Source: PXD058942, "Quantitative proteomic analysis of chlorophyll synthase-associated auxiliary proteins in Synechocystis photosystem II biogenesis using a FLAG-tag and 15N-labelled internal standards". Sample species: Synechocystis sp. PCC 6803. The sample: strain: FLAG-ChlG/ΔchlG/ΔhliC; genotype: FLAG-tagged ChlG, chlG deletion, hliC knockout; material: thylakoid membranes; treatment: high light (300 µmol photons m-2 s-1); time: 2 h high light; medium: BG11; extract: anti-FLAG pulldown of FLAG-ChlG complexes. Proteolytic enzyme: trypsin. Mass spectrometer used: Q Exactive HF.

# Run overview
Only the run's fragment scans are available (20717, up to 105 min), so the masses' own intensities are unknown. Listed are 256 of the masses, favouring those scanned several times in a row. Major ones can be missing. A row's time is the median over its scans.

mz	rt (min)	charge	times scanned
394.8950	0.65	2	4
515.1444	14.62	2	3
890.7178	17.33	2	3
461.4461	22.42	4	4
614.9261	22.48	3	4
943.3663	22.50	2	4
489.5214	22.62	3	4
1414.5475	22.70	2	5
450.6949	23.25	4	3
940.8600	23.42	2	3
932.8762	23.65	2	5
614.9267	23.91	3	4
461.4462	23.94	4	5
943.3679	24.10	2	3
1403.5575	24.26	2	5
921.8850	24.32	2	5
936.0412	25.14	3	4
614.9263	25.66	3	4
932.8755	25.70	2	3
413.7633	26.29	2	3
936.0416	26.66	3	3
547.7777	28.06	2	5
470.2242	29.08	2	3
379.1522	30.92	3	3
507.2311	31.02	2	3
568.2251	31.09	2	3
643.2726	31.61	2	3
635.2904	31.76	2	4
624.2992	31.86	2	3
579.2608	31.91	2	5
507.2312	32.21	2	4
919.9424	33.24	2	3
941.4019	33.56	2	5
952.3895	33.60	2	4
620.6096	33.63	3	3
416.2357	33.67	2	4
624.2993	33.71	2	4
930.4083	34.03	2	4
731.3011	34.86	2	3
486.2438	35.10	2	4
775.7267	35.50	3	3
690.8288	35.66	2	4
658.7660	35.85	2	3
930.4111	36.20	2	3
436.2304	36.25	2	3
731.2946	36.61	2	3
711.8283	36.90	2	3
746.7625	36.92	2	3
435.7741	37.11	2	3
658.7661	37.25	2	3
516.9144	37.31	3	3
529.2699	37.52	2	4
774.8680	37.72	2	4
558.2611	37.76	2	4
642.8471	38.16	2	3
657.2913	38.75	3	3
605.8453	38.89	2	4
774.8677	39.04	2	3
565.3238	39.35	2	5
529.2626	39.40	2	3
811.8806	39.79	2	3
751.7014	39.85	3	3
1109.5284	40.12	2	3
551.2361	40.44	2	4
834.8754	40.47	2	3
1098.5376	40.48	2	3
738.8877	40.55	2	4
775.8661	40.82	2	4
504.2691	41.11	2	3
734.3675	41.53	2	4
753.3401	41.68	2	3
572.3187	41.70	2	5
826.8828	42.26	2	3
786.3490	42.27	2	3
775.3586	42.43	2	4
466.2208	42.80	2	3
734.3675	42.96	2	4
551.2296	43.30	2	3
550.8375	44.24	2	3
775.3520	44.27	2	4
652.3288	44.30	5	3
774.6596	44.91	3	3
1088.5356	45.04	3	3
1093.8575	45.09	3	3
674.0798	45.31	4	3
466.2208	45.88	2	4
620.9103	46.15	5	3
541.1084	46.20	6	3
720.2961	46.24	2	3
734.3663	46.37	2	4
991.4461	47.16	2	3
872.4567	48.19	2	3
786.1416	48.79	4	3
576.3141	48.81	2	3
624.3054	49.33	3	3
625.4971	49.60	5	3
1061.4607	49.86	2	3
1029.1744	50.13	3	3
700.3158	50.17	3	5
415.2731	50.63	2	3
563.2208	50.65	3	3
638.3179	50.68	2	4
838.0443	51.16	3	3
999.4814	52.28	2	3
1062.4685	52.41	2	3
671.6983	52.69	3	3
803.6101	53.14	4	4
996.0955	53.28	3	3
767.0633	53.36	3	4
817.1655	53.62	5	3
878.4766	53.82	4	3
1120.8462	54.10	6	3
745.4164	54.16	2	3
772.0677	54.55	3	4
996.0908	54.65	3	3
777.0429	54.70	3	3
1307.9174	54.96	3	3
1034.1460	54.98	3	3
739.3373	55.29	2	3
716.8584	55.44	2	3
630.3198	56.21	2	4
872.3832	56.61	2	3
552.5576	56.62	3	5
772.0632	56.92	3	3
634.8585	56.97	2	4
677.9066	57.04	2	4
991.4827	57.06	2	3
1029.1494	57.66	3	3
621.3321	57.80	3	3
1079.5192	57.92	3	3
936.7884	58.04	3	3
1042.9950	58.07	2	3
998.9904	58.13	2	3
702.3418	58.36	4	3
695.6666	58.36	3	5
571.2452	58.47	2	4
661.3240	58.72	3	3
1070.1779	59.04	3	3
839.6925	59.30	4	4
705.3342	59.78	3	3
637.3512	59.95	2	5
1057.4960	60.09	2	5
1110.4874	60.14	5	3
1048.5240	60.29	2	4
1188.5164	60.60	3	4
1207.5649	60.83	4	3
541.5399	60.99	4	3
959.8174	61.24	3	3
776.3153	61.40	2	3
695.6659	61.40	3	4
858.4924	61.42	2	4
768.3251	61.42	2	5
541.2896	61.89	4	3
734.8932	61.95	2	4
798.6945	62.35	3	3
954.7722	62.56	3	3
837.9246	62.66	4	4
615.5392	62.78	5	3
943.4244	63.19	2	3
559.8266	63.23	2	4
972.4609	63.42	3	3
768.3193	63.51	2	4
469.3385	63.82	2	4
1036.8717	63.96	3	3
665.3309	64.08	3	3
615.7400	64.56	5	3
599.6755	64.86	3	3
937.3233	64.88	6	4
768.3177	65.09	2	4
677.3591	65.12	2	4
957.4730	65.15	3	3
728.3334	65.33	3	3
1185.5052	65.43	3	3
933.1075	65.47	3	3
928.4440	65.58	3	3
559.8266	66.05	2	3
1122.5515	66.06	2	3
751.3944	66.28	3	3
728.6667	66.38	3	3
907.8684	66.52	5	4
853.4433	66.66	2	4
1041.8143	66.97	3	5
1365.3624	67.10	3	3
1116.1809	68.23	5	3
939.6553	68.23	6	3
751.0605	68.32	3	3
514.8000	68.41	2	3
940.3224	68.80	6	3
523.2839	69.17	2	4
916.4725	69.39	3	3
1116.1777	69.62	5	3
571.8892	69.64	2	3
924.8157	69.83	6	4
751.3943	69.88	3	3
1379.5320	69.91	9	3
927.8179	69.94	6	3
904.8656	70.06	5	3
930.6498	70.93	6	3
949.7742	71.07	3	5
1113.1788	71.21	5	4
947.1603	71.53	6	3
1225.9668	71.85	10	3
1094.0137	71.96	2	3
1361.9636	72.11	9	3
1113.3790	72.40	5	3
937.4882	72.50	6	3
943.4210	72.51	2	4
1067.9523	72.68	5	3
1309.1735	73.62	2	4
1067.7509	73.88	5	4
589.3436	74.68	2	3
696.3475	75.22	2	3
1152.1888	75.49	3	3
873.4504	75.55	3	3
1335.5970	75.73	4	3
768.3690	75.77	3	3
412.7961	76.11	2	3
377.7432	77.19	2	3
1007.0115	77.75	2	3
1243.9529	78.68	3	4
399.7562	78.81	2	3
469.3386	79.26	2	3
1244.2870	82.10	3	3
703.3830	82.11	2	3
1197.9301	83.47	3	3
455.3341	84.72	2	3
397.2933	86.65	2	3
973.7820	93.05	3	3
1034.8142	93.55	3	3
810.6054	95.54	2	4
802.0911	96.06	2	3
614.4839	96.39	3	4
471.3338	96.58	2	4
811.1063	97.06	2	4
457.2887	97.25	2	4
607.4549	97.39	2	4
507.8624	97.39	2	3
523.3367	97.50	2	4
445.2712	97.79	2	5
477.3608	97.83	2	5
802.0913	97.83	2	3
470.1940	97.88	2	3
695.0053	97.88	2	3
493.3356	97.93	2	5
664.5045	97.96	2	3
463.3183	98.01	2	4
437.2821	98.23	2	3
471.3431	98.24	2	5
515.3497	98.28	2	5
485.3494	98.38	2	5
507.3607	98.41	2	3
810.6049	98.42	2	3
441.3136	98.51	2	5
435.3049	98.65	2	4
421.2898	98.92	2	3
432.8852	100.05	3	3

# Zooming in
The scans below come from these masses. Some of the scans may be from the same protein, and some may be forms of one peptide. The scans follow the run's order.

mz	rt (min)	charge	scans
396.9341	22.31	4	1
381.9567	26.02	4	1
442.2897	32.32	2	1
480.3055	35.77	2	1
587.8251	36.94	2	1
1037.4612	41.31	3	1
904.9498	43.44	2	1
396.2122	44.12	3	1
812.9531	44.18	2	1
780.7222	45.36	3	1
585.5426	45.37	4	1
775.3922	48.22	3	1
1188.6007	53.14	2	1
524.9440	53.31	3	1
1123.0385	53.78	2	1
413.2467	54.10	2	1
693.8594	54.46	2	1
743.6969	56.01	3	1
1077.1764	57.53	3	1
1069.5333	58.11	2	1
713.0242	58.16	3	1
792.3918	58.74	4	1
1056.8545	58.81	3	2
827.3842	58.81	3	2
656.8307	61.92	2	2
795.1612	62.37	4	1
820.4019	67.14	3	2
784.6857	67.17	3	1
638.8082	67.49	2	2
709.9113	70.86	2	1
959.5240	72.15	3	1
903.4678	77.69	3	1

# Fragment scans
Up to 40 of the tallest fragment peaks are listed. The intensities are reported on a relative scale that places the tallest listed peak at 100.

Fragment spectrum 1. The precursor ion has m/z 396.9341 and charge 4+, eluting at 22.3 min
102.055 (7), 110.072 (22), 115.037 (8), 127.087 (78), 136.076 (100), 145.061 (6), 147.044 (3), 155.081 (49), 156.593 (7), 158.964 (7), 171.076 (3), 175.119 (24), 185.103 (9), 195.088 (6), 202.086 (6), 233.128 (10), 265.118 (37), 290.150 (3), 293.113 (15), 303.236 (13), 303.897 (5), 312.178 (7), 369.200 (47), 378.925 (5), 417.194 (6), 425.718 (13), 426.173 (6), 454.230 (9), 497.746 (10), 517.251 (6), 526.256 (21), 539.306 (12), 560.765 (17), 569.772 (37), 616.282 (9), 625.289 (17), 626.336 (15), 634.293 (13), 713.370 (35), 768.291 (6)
Assignment: GPYESGSGHSSGLGHR, 0.99
Fragment ions: 175.12 [y(1)] | 312.18 [y(2)] | 156.59 [y(2)++] | 369.20 [y(3)] | 185.10 [y(3)++] | 539.31 [y(5)] | 626.34 [y(6)] | 713.37 [y(7)] | 425.72 [y(8)++] | 454.23 [y(9)++] | 497.75 [y(10)++] | 526.26 [y(11)++] | 569.77 [y(12)++] | 634.29 [y(13)++] | 155.08 [b(2)] | 517.25 [y(11)-H2O++] | 560.77 [y(12)-H2O++] | 625.29 [y(13)-H2O++] | 127.09 [a(2)] | 290.15 [a(3)] | 145.06 [int SG] | 195.09 [int GH] | 265.12 [int YE-CO] | 293.11 [int YE] | 102.06 [imm. E] | 110.07 [imm. H] | 136.08 [imm. Y]

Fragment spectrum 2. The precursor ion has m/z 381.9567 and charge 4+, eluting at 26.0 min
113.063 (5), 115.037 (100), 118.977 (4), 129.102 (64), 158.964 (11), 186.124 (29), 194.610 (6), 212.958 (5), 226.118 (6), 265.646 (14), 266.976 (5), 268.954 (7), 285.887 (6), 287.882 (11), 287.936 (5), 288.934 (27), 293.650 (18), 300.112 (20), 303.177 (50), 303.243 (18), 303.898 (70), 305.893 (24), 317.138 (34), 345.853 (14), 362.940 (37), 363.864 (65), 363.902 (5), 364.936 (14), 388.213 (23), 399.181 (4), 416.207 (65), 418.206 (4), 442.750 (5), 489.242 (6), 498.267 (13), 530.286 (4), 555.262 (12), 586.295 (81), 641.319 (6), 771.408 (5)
Assignment: C[+57.0215]RVPQLGKPADQR, 0.99
Fragment ions: 303.18 [y(2)] | 418.21 [y(3)] | 489.24 [y(4)] | 586.30 [y(5)] | 293.65 [y(5)++] | 771.41 [y(7)] | 442.75 [y(8)++] | 317.14 [b(2)] | 416.21 [b(3)] | 641.32 [b(5)] | 498.27 [y(9)-NH3++] | 300.11 [b(2)-NH3] | 399.18 [b(3)-NH3] | 388.21 [a(3)]

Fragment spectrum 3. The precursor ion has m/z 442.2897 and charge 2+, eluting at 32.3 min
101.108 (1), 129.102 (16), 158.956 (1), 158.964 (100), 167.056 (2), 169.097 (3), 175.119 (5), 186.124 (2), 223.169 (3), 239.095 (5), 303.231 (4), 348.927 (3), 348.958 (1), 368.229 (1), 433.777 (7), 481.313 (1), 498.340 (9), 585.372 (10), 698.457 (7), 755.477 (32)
Assignment: KGLSPILR, 0.99
Fragment ions: 175.12 [y(1)] | 498.34 [y(4)] | 585.37 [y(5)] | 698.46 [y(6)] | 755.48 [y(7)] | 186.12 [b(2)] | 481.31 [y(4)-NH3] | 169.10 [b(2)-NH3] | 368.23 [b(4)-H2O] | 101.11 [a(1)] | 433.78 [p-NH3++]

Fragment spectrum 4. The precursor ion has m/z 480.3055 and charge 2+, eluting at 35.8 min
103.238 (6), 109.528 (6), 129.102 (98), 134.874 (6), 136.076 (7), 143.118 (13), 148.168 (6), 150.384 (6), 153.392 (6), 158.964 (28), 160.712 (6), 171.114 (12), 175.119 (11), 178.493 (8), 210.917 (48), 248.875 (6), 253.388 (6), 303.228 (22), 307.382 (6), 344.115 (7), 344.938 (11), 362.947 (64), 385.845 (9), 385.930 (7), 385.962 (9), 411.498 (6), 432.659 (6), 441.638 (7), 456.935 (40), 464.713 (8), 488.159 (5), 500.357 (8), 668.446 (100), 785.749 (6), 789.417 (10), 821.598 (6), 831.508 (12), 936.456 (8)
Assignment: KYPALLVR, 0.95
Fragment ions: 175.12 [y(1)] | 500.36 [y(4)] | 668.45 [y(6)] | 831.51 [y(7)] | 136.08 [imm. Y]

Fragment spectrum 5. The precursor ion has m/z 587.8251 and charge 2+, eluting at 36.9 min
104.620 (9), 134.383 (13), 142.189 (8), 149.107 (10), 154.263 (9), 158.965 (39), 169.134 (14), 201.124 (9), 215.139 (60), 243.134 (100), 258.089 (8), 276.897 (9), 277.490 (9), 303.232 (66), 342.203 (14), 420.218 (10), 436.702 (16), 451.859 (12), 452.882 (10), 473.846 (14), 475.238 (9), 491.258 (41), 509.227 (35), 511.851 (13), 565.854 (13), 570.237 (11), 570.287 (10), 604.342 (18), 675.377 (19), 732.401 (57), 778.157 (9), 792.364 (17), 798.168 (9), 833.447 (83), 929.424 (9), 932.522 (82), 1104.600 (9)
Assignment: IEVTGAIASGTR, 0.99
Fragment ions: 420.22 [y(4)] | 491.26 [y(5)] | 604.34 [y(6)] | 675.38 [y(7)] | 732.40 [y(8)] | 833.45 [y(9)] | 932.52 [y(10)] | 243.13 [b(2)] | 342.20 [b(3)] | 215.14 [a(2)] | 201.12 [int VT]

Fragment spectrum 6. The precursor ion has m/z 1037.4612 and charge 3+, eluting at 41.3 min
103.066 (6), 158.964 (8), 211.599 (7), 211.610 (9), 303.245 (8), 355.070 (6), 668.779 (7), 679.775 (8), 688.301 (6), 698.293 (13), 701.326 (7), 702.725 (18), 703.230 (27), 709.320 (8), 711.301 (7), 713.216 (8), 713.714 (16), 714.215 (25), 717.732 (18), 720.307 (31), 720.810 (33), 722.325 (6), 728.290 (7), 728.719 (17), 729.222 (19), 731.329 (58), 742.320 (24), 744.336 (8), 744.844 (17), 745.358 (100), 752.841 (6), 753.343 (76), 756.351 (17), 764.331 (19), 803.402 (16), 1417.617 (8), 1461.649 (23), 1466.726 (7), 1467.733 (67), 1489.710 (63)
Assignment: HGSGSGQSPGHGQ[+0.9840]RGSGSGQSPSYGRHGSGSGR at M+2, 0.25; or HGSGSGQSPGHGQRGSGSGQ[+0.9840]SPSYGRHGSGSGR at M+2, 0.25
Fragment ions for the first candidate: 1489.71 [y(15)] | 745.36 [y(15)++] | 698.29 [b(8)]

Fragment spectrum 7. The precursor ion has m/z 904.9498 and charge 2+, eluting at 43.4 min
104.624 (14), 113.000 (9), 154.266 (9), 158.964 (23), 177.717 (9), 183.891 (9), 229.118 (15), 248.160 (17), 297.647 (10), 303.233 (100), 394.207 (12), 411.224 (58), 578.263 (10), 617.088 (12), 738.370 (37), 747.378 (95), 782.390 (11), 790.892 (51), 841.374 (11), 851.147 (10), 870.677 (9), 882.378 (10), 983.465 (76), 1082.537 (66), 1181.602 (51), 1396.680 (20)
Assignment: IDSPGGTVVDSQEIYTK, 0.99
Fragment ions: 248.16 [y(2)] | 411.22 [y(3)] | 983.47 [y(8)] | 1082.54 [y(9)] | 1181.60 [y(10)] | 1396.68 [y(13)] | 747.38 [y(14)++] | 790.89 [y(15)++] | 229.12 [b(2)] | 738.37 [y(14)-H2O++]

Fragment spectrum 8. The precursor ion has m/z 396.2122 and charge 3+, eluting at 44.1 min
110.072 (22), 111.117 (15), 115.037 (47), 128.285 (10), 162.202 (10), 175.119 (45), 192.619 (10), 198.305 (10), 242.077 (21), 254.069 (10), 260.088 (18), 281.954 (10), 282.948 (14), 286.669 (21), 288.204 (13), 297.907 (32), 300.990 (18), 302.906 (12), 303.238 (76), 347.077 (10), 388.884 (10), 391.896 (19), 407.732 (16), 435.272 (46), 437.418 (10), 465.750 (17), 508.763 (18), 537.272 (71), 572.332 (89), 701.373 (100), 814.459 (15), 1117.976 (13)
Assignment: IGSDLEHFIR, 0.99
Fragment ions: 175.12 [y(1)] | 288.20 [y(2)] | 435.27 [y(3)] | 572.33 [y(4)] | 286.67 [y(4)++] | 701.37 [y(5)] | 814.46 [y(6)] | 407.73 [y(6)++] | 508.76 [y(8)++] | 537.27 [y(9)++] | 242.08 [int GSD-H2O] | 260.09 [int GSD] | 110.07 [imm. H]

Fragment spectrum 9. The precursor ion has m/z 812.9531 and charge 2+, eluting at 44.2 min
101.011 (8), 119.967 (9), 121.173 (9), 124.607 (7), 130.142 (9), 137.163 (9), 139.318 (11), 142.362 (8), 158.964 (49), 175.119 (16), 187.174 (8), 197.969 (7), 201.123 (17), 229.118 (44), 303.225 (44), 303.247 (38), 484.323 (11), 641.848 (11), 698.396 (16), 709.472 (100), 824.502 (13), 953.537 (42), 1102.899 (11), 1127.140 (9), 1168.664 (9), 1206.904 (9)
Assignment: VELDTIEDPKPLVR at M+1, 0.99
Fragment ions: 175.12 [y(1)] | 484.32 [y(4)] | 709.47 [y(6)] | 824.50 [y(7)] | 953.54 [y(8)] | 641.85 [y(11)++] | 698.40 [y(12)++] | 229.12 [b(2)] | 201.12 [a(2)]

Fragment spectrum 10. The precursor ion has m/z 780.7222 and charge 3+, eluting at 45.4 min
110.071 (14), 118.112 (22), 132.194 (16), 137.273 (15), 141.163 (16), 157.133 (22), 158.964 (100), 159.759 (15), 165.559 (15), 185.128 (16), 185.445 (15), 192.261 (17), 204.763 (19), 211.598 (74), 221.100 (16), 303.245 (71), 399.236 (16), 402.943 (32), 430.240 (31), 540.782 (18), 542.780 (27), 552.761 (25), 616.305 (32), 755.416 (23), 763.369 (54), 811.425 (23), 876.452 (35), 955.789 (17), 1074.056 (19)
Assignment: ALGYM[+15.9949]YDKPTVHALFADAPSR at M+1, 0.90
Fragment ions: 430.24 [y(4)] | 616.31 [y(6)] | 763.37 [y(7)] | 876.45 [y(8)] | 542.78 [y(10)++] | 755.42 [y(14)++] | 185.13 [b(2)] | 157.13 [a(2)] | 110.07 [imm. H]

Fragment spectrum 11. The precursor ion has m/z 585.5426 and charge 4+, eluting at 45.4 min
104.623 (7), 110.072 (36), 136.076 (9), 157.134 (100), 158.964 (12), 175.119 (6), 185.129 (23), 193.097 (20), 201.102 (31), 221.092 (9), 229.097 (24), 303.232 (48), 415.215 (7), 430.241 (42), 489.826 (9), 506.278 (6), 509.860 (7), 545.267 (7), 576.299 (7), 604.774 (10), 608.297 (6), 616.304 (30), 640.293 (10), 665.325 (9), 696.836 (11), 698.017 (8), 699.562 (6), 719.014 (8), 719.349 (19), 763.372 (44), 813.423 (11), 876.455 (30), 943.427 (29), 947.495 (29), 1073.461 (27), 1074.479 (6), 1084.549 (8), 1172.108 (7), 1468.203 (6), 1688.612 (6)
Assignment: ALGYM[+15.9949]YDKPTVHALFADAPSR, 0.90
Fragment ions: 175.12 [y(1)] | 430.24 [y(4)] | 545.27 [y(5)] | 616.30 [y(6)] | 763.37 [y(7)] | 876.46 [y(8)] | 947.50 [y(9)] | 1084.55 [y(10)] | 719.01 [y(19)+++] | 185.13 [b(2)] | 696.84 [b(12)++] | 157.13 [a(2)] | 193.10 [int GY-CO] | 221.09 [int GY] | 110.07 [imm. H] | 136.08 [imm. Y] | 719.35 [y(19)+++ isotope]

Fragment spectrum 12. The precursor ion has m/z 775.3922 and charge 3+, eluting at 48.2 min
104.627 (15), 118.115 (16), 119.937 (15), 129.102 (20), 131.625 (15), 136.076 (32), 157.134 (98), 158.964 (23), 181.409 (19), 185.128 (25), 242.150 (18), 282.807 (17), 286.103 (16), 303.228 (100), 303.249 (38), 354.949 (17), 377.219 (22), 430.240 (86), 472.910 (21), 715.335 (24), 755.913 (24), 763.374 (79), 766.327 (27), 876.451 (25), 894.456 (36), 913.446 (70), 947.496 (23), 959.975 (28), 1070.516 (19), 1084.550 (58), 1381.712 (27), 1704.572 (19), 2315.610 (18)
Assignment: ALGYMYDKPTVHALFADAPSR at M+1, 0.99
Fragment ions: 430.24 [y(4)] | 763.37 [y(7)] | 876.45 [y(8)] | 947.50 [y(9)] | 1084.55 [y(10)] | 1381.71 [y(13)] | 894.46 [y(16)++] | 959.98 [y(17)++] | 185.13 [b(2)] | 242.15 [b(3)] | 157.13 [a(2)] | 136.08 [imm. Y]

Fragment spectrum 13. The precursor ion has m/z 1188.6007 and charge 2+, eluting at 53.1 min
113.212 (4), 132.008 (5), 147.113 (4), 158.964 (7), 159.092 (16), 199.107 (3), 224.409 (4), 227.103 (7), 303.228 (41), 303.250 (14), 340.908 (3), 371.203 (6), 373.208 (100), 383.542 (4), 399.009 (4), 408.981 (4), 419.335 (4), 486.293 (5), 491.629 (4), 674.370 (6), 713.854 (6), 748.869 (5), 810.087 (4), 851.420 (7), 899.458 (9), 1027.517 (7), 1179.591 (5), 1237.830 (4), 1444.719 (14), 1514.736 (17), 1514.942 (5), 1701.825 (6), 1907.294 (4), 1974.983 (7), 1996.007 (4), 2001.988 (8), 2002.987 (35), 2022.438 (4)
Assignment: RVDSQLAEGASLSEAWSTIPEK at M+2, 0.90
Fragment ions: 147.11 [y(1)] | 373.21 [y(3)] | 486.29 [y(4)] | 674.37 [y(6)] | 371.20 [b(3)] | 899.46 [b(8)] | 1027.52 [b(10)] | 1514.74 [b(15)] | 2001.99 [b(19)] | 748.87 [b(15)-H2O++] | 199.11 [int PE-CO] | 227.10 [int PE] | 159.09 [imm. W] | 2002.99 [b(19) isotope]

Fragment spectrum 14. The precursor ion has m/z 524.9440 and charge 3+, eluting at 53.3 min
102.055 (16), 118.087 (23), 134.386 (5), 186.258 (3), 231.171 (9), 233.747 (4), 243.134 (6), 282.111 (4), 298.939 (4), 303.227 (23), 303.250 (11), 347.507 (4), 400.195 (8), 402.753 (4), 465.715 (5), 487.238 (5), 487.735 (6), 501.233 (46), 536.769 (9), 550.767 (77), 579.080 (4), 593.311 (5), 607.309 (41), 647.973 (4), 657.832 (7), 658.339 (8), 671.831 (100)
Assignment: RRGDNAEMAVIELV, 0.99
Fragment ions: 118.09 [y(1)] | 231.17 [y(2)] | 243.13 [b(4)++] | 400.20 [b(7)++] | 465.72 [b(8)++] | 501.23 [b(9)++] | 550.77 [b(10)++] | 607.31 [b(11)++] | 671.83 [b(12)++] | 102.06 [imm. E]

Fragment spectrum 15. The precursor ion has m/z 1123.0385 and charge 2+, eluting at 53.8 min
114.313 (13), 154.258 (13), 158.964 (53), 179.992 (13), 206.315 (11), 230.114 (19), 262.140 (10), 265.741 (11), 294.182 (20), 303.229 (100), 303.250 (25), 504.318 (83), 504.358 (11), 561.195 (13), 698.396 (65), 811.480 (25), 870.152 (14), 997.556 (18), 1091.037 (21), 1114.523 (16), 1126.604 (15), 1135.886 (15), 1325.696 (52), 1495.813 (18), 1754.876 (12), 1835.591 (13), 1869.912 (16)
Assignment: TGAM[+15.9949]NSGDGIAQEWIGHPIFK, 0.99
Fragment ions: 294.18 [y(2)] | 504.32 [y(4)] | 698.40 [y(6)] | 811.48 [y(7)] | 997.56 [y(8)] | 1126.60 [y(9)] | 1325.70 [y(11)] | 1495.81 [y(13)] | 1754.88 [y(16)] | 230.11 [b(3)] | 561.20 [b(6)-NH3] | 1091.04 [p-CH4SO++] | 1114.52 [p-NH3++]

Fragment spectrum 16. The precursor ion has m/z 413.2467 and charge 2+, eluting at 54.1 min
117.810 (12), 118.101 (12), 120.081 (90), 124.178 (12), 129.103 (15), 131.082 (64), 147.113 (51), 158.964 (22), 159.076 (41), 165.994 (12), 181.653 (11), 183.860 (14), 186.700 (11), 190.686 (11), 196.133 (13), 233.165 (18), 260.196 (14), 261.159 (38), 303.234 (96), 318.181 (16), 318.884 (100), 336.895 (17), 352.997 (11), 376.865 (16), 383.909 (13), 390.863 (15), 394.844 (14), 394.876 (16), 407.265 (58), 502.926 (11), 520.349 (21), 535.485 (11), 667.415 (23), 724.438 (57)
Assignment: TGFLFIK, 0.99
Fragment ions: 147.11 [y(1)] | 260.20 [y(2)] | 407.27 [y(3)] | 520.35 [y(4)] | 667.42 [y(5)] | 724.44 [y(6)] | 159.08 [b(2)] | 129.10 [y(1)-H2O] | 131.08 [a(2)] | 233.17 [int FL-CO] | 261.16 [int FL] | 318.18 [int GFL] | 120.08 [imm. F]

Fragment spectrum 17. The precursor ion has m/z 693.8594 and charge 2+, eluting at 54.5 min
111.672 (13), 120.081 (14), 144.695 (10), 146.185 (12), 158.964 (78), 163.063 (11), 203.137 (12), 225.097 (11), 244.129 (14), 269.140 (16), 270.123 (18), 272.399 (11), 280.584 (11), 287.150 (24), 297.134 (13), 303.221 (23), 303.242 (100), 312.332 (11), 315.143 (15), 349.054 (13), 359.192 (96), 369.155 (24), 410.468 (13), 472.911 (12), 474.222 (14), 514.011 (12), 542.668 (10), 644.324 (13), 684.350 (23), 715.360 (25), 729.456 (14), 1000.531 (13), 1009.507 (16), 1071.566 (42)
Assignment: QWAATLAGLDPDK at M+1, 0.99
Fragment ions: 359.19 [y(3)] | 474.22 [y(4)] | 644.32 [y(6)] | 715.36 [y(7)] | 1000.53 [y(10)] | 1071.57 [y(11)] | 315.14 [b(2)] | 244.13 [y(2)-H2O] | 297.13 [b(2)-H2O] | 369.16 [b(3)-NH3] | 1009.51 [b(10)-H2O] | 287.15 [a(2)] | 684.35 [p-H2O++]

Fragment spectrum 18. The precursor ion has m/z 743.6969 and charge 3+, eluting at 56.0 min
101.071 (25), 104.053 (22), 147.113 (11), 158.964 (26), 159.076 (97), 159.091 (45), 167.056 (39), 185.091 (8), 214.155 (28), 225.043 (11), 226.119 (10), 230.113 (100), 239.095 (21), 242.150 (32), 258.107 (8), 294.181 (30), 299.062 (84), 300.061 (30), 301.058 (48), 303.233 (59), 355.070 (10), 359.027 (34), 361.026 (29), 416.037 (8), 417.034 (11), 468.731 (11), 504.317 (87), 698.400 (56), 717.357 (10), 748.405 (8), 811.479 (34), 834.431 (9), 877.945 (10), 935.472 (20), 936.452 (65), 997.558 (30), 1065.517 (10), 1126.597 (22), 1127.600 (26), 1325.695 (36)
Against scan 15, the neutral mass is about 15.99 Da lighter. Recurring here: that scan's b(3), y(2), y(4), y(6), y(7), y(8), y(9) and y(11).
Assignment: TGAMNSGDGIAQEWIGHPIFK, 0.99
Fragment ions: 147.11 [y(1)] | 294.18 [y(2)] | 504.32 [y(4)] | 698.40 [y(6)] | 811.48 [y(7)] | 997.56 [y(8)] | 1126.60 [y(9)] | 1325.70 [y(11)] | 748.41 [y(13)++] | 834.43 [y(15)++] | 877.95 [y(16)++] | 159.08 [b(2)] | 230.11 [b(3)] | 242.15 [int GIA] | 258.11 [int QE] | 101.07 [imm. Q] | 104.05 [imm. M] | 159.09 [imm. W] | 1127.60 [y(9) isotope]

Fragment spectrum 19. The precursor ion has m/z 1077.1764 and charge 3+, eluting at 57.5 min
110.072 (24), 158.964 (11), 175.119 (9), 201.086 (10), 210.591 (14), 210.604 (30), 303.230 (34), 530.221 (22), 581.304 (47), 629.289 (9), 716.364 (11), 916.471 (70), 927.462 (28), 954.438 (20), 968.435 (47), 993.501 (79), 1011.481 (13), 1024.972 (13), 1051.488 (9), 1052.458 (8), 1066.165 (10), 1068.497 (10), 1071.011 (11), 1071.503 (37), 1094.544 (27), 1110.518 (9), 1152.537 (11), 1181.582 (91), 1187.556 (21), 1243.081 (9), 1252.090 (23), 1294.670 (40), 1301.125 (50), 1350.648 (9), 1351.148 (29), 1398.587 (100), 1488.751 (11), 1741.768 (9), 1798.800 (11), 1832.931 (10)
Assignment: AESNQVVQAYNGDPFVGHLSTPISDSAFTR with a sodium ion in place of a proton (+21.982 Da); the site is not settled, 0.40
Fragment ions: 175.12 [y(1)] | 581.30 [y(5)] | 993.50 [y(9)] | 1094.54 [y(10)] | 1181.58 [y(11)] | 1294.67 [y(12)] | 716.36 [y(13)++] | 1488.75 [y(14)] | 916.47 [y(17)++] | 1187.56 [y(22)++] | 1301.13 [y(24)++] | 1350.65 [y(25)++] | 201.09 [b(2)] | 530.22 [b(5)] | 629.29 [b(6)] | 927.46 [b(9)] | 1398.59 [b(13)] | 1741.77 [b(16)] | 1798.80 [b(17)] | 968.44 [b(18)++] | 1024.97 [b(19)++] | 1068.50 [b(20)++] | 1243.08 [y(23)-NH3++] | 1071.50 [p-NH3+++] | 110.07 [imm. H]

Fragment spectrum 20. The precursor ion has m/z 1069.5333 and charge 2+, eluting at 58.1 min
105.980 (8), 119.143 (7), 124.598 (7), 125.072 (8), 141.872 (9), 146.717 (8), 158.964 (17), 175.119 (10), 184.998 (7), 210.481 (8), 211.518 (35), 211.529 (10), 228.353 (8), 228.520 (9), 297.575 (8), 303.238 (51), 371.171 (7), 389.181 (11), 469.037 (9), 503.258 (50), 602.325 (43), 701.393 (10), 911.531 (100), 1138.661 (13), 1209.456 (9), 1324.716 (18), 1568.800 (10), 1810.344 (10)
Assignment: AFSTYNEGENLPLVVGGVDR at M+1, 0.90
Fragment ions: 175.12 [y(1)] | 503.26 [y(5)] | 602.33 [y(6)] | 701.39 [y(7)] | 911.53 [y(9)] | 1138.66 [y(11)] | 1324.72 [y(13)] | 389.18 [b(4)-H2O]

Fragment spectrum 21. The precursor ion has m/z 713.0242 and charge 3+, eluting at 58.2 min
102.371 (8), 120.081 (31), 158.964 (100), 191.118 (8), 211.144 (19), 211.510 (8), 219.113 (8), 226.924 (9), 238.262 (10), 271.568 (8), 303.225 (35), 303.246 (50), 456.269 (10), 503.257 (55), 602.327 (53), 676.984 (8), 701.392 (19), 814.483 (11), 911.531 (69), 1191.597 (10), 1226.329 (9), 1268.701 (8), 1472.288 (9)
Assignment: AFSTYNEGENLPLVVGGVDR, 0.90
Fragment ions: 503.26 [y(5)] | 602.33 [y(6)] | 701.39 [y(7)] | 814.48 [y(8)] | 911.53 [y(9)] | 456.27 [y(9)++] | 219.11 [b(2)] | 191.12 [a(2)] | 211.14 [int LP] | 120.08 [imm. F]

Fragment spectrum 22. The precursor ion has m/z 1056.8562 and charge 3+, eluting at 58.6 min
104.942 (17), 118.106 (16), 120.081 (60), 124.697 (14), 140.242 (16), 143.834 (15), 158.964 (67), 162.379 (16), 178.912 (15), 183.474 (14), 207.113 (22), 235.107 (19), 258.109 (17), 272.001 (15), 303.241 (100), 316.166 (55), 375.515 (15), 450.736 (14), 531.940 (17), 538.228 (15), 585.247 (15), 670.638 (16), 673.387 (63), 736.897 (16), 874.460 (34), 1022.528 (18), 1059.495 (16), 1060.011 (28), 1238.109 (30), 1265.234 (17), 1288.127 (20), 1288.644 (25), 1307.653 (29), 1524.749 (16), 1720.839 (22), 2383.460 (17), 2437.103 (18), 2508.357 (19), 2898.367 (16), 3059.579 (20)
Assignment: FSVEQTGVTVSFYGGALDGQTFSNPSDVKK at M+3, 0.60
Fragment ions: 673.39 [y(6)] | 874.46 [y(8)] | 1307.65 [y(12)] | 1720.84 [y(17)] | 1059.50 [y(20)++] | 1288.13 [y(25)++] | 235.11 [b(2)] | 316.17 [b(3)-H2O] | 207.11 [a(2)] | 120.08 [imm. F]

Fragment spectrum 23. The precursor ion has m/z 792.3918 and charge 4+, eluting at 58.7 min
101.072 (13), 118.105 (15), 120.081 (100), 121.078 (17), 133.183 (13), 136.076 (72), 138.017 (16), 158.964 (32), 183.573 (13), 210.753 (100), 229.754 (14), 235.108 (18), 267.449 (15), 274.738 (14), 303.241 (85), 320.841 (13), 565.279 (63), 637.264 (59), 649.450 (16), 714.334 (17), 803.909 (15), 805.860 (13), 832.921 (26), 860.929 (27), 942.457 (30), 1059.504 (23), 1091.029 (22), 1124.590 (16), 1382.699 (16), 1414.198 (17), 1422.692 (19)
Assignment: FSVEQTGVTVSFYGGALDGQTFSNPSDVKK at M+1, 0.60
Fragment ions: 1422.69 [y(13)] | 803.91 [y(15)++] | 860.93 [y(17)++] | 942.46 [y(18)++] | 1059.50 [y(20)++] | 235.11 [b(2)] | 101.07 [imm. Q] | 120.08 [imm. F] | 136.08 [imm. Y]

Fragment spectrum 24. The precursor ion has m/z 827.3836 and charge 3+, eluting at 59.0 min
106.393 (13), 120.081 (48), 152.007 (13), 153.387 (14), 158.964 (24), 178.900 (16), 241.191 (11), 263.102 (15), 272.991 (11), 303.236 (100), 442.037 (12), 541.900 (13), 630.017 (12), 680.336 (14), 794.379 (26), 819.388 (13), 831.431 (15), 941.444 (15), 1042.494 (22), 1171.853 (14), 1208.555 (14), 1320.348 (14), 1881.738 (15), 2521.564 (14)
Assignment: KAQLGEGFDFDTETFNSDGVFR, 0.90
Fragment ions: 680.34 [y(6)] | 794.38 [y(7)] | 941.44 [y(8)] | 1042.49 [y(9)] | 831.43 [b(8)] | 1208.56 [b(11)] | 120.08 [imm. F]

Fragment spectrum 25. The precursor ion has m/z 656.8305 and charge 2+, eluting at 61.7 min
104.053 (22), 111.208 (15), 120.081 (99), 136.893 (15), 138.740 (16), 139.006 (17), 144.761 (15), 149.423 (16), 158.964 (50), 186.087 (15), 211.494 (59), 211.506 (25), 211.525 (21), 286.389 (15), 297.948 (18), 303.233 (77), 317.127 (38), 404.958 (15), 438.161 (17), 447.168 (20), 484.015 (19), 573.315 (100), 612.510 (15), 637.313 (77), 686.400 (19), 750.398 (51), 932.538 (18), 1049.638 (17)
Assignment: QGMFVLPFM[+15.9949]AR, 0.90
Fragment ions: 637.31 [y(5)] | 750.40 [y(6)] | 186.09 [b(2)] | 317.13 [b(3)] | 573.32 [y(5)-CH4SO] | 686.40 [y(6)-CH4SO] | 932.54 [y(8)-CH4SO] | 447.17 [b(4)-NH3] | 104.05 [imm. M] | 120.08 [imm. F]

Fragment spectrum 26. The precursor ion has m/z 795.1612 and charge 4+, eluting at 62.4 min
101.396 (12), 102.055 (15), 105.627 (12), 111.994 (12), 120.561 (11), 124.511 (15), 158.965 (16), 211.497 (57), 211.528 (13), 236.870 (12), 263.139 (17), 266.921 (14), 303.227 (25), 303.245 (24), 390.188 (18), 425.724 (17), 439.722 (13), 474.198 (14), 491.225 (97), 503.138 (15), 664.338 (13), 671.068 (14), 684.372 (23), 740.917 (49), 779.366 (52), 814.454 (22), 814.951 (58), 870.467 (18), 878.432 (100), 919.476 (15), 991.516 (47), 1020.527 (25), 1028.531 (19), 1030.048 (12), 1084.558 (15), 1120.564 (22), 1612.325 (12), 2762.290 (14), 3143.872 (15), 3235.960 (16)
Assignment: not identified

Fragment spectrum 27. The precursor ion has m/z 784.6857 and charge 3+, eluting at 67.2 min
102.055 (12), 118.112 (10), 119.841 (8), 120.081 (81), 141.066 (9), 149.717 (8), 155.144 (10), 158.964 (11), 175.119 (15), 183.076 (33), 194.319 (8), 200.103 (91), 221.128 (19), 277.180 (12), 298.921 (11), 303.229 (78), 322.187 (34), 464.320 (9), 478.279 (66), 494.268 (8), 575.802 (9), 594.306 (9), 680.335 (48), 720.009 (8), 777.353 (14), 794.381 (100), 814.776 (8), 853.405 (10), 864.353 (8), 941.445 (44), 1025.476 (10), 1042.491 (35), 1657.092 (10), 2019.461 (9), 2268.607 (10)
Compared with scan 24, the neutral mass is about 128.09 Da lighter. Shared peaks include that scan's y(6), y(7), y(8) and y(9).
Assignment: AQLGEGFDFDTETFNSDGVFR, 0.90
Fragment ions: 175.12 [y(1)] | 322.19 [y(2)] | 478.28 [y(4)] | 680.34 [y(6)] | 794.38 [y(7)] | 941.45 [y(8)] | 1042.49 [y(9)] | 200.10 [b(2)] | 777.35 [y(7)-NH3] | 1025.48 [y(9)-NH3] | 183.08 [b(2)-NH3] | 102.06 [imm. E] | 120.08 [imm. F]

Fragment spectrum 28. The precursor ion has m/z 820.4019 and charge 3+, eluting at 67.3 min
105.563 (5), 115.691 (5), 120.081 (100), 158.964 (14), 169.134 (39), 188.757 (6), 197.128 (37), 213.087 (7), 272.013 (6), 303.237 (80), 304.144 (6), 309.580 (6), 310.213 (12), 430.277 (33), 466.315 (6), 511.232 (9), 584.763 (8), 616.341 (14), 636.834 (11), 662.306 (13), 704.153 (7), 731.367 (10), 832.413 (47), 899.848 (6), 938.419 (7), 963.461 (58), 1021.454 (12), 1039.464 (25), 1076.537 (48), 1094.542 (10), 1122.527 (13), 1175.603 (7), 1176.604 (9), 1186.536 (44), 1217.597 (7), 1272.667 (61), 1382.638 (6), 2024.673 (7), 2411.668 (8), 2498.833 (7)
Assignment: RM[+15.9949]PNFFETFPVIMTDADGVVR at M+1, 0.99
Fragment ions: 430.28 [y(4)] | 616.34 [y(6)] | 731.37 [y(7)] | 832.41 [y(8)] | 963.46 [y(9)] | 1076.54 [y(10)] | 1175.60 [y(11)] | 1272.67 [y(12)] | 636.83 [y(12)++] | 304.14 [b(2)] | 662.31 [b(5)] | 938.42 [b(7)] | 1039.46 [b(8)] | 1186.54 [b(9)] | 1382.64 [b(11)] | 1021.45 [b(8)-H2O] | 511.23 [b(8)-H2O++] | 584.76 [b(9)-H2O++] | 169.13 [int PV-CO] | 197.13 [int PV] | 310.21 [int PVI] | 120.08 [imm. F] | 1176.60 [y(11) isotope]

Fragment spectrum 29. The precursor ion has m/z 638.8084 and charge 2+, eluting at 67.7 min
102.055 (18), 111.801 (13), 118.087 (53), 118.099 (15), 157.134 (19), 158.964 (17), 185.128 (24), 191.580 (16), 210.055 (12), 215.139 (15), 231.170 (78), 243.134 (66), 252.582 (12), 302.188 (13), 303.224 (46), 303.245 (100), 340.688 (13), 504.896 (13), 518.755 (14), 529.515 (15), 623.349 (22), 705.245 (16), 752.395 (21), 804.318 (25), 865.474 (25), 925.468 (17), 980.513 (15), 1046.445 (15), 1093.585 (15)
Assignment: GDNAEM[+15.9949]AVIELV, 0.90
Fragment ions: 118.09 [y(1)] | 231.17 [y(2)] | 705.25 [b(7)] | 804.32 [b(8)] | 1046.45 [b(10)] | 102.06 [imm. E]

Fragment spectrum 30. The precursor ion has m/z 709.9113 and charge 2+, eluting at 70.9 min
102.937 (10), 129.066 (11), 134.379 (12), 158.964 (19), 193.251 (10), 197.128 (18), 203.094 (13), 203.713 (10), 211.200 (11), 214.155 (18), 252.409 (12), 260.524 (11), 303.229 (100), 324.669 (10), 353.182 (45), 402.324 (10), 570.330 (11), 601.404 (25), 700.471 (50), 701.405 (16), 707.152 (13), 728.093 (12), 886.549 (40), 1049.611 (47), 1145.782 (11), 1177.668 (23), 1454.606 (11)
Assignment: QLQYWVLLLSR, 0.99
Fragment ions: 601.40 [y(5)] | 700.47 [y(6)] | 886.55 [y(7)] | 1049.61 [y(8)] | 1177.67 [y(9)] | 353.18 [b(3)-NH3] | 214.16 [a(2)]

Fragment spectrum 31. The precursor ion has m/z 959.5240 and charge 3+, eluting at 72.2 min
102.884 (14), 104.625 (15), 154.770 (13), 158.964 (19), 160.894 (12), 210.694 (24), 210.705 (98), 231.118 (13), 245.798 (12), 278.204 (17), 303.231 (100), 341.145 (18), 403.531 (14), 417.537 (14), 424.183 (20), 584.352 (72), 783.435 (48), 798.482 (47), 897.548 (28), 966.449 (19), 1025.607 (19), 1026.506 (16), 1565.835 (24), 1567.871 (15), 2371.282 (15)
Assignment: ISVNPDGTIEALVPGDATVQVTIPGIAAR at M+2, 0.60
Fragment ions: 584.35 [y(6)] | 798.48 [y(8)] | 897.55 [y(9)] | 1025.61 [y(10)] | 783.44 [y(16)++] | 1026.51 [b(10)] | 341.15 [int PGDA]

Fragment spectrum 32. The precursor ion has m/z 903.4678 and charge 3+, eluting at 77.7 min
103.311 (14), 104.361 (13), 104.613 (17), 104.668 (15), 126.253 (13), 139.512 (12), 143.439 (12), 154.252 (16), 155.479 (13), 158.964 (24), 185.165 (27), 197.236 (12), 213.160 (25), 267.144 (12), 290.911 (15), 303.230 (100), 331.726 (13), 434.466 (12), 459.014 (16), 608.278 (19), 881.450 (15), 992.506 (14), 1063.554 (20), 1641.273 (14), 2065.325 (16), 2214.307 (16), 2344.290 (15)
Assignment: LVSFFQEVSQHSAAIAGTLLGNFDR at M+1, 0.60
Fragment ions: 608.28 [y(5)] | 992.51 [y(9)] | 1063.55 [y(10)] | 213.16 [b(2)] | 185.17 [a(2)]

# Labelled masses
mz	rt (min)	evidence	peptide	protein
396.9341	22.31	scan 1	GPYESGSGHSSGLGHR	HRNR of Homo sapiens, a contaminant
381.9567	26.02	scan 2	C[+57.0215]RVPQLGKPADQR	rplQ
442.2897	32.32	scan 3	KGLSPILR	psaL
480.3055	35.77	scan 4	KYPALLVR	slr0021
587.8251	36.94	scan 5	IEVTGAIASGTR	slr0021
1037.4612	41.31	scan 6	HGSGSGQSPGHGQ[+0.9840]RGSGSGQSPSYGRHGSGSGR at M+2 (only a guess)	HRNR of Homo sapiens, a contaminant, if the peptide is right
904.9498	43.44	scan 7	IDSPGGTVVDSQEIYTK	slr0021
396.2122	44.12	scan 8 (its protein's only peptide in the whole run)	IGSDLEHFIR	ndhM (rests on one peptide)
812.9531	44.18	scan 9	VELDTIEDPKPLVR at M+1	slr0021
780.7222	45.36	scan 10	ALGYM[+15.9949]YDKPTVHALFADAPSR at M+1	rplQ
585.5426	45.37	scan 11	ALGYM[+15.9949]YDKPTVHALFADAPSR	rplQ
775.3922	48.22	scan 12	ALGYMYDKPTVHALFADAPSR at M+1	rplQ
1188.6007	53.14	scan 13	RVDSQLAEGASLSEAWSTIPEK at M+2	psbB
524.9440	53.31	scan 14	RRGDNAEMAVIELV	rplQ
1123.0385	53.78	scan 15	TGAM[+15.9949]NSGDGIAQEWIGHPIFK	psbB
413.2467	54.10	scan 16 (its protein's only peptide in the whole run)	TGFLFIK	yidC (rests on one peptide)
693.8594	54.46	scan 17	QWAATLAGLDPDK at M+1	slr0021
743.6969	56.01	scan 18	TGAMNSGDGIAQEWIGHPIFK	psbB
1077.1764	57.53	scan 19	AESNQVVQAYNGDPFVGHLSTPISDSAFTR and a sodium ion in place of a proton (+21.982 Da), position not fixed by the fragments (only a guess)	psaL, if the peptide is right
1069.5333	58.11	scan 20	AFSTYNEGENLPLVVGGVDR at M+1	Sll1830 protein (P73120)
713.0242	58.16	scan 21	AFSTYNEGENLPLVVGGVDR	Sll1830 protein (P73120)
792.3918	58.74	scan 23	FSVEQTGVTVSFYGGALDGQTFSNPSDVKK at M+1 (uncertain)	psbB, if the peptide is right
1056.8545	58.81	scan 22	FSVEQTGVTVSFYGGALDGQTFSNPSDVKK at M+3 (uncertain)	psbB, if the peptide is right
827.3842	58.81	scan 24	KAQLGEGFDFDTETFNSDGVFR	psbB
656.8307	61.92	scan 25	QGMFVLPFM[+15.9949]AR	psbB
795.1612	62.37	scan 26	unassigned	-
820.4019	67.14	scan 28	RM[+15.9949]PNFFETFPVIMTDADGVVR at M+1	psbB
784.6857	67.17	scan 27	AQLGEGFDFDTETFNSDGVFR	psbB
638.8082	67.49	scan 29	GDNAEM[+15.9949]AVIELV	rplQ
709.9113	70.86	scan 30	QLQYWVLLLSR	Sll1830 protein (P73120)
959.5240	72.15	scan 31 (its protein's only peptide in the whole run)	ISVNPDGTIEALVPGDATVQVTIPGIAAR at M+2 (uncertain)	yidC, if the peptide is right (rests on one peptide)
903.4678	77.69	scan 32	LVSFFQEVSQHSAAIAGTLLGNFDR at M+1 (uncertain)	Sll1830 protein (P73120), if the peptide is right

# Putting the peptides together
- Scans 2, 10, 11, 12, 14 and 29: 4 peptides of Large ribosomal subunit protein bL17 (rplQ, P73296). These scans cover residues 5-17, 66-86 and 103-116 of its 116 residues.
- Scans 4, 5, 7, 9 and 17: 5 peptides of Putative protease slr0021 (slr0021, Q55682). These scans cover residues 16-27, 41-65 and 211-237 of its 277 residues.
- Scans 13, 15, 18, 24, 25, 27 and 28: 6 peptides of Photosystem II CP47 reaction center protein (psbB, P05429). These scans cover residues 58-68, 287-308, 327-347, 358-378 and 423-444 of its 507 residues. Scans 22 and 23 may belong here too.
- Scans 20, 21 and 30: 2 peptides of Sll1830 protein (sll1830, P73120). These scans cover residues 122-132 and 189-208 of its 358 residues. Scan 32 may belong here too.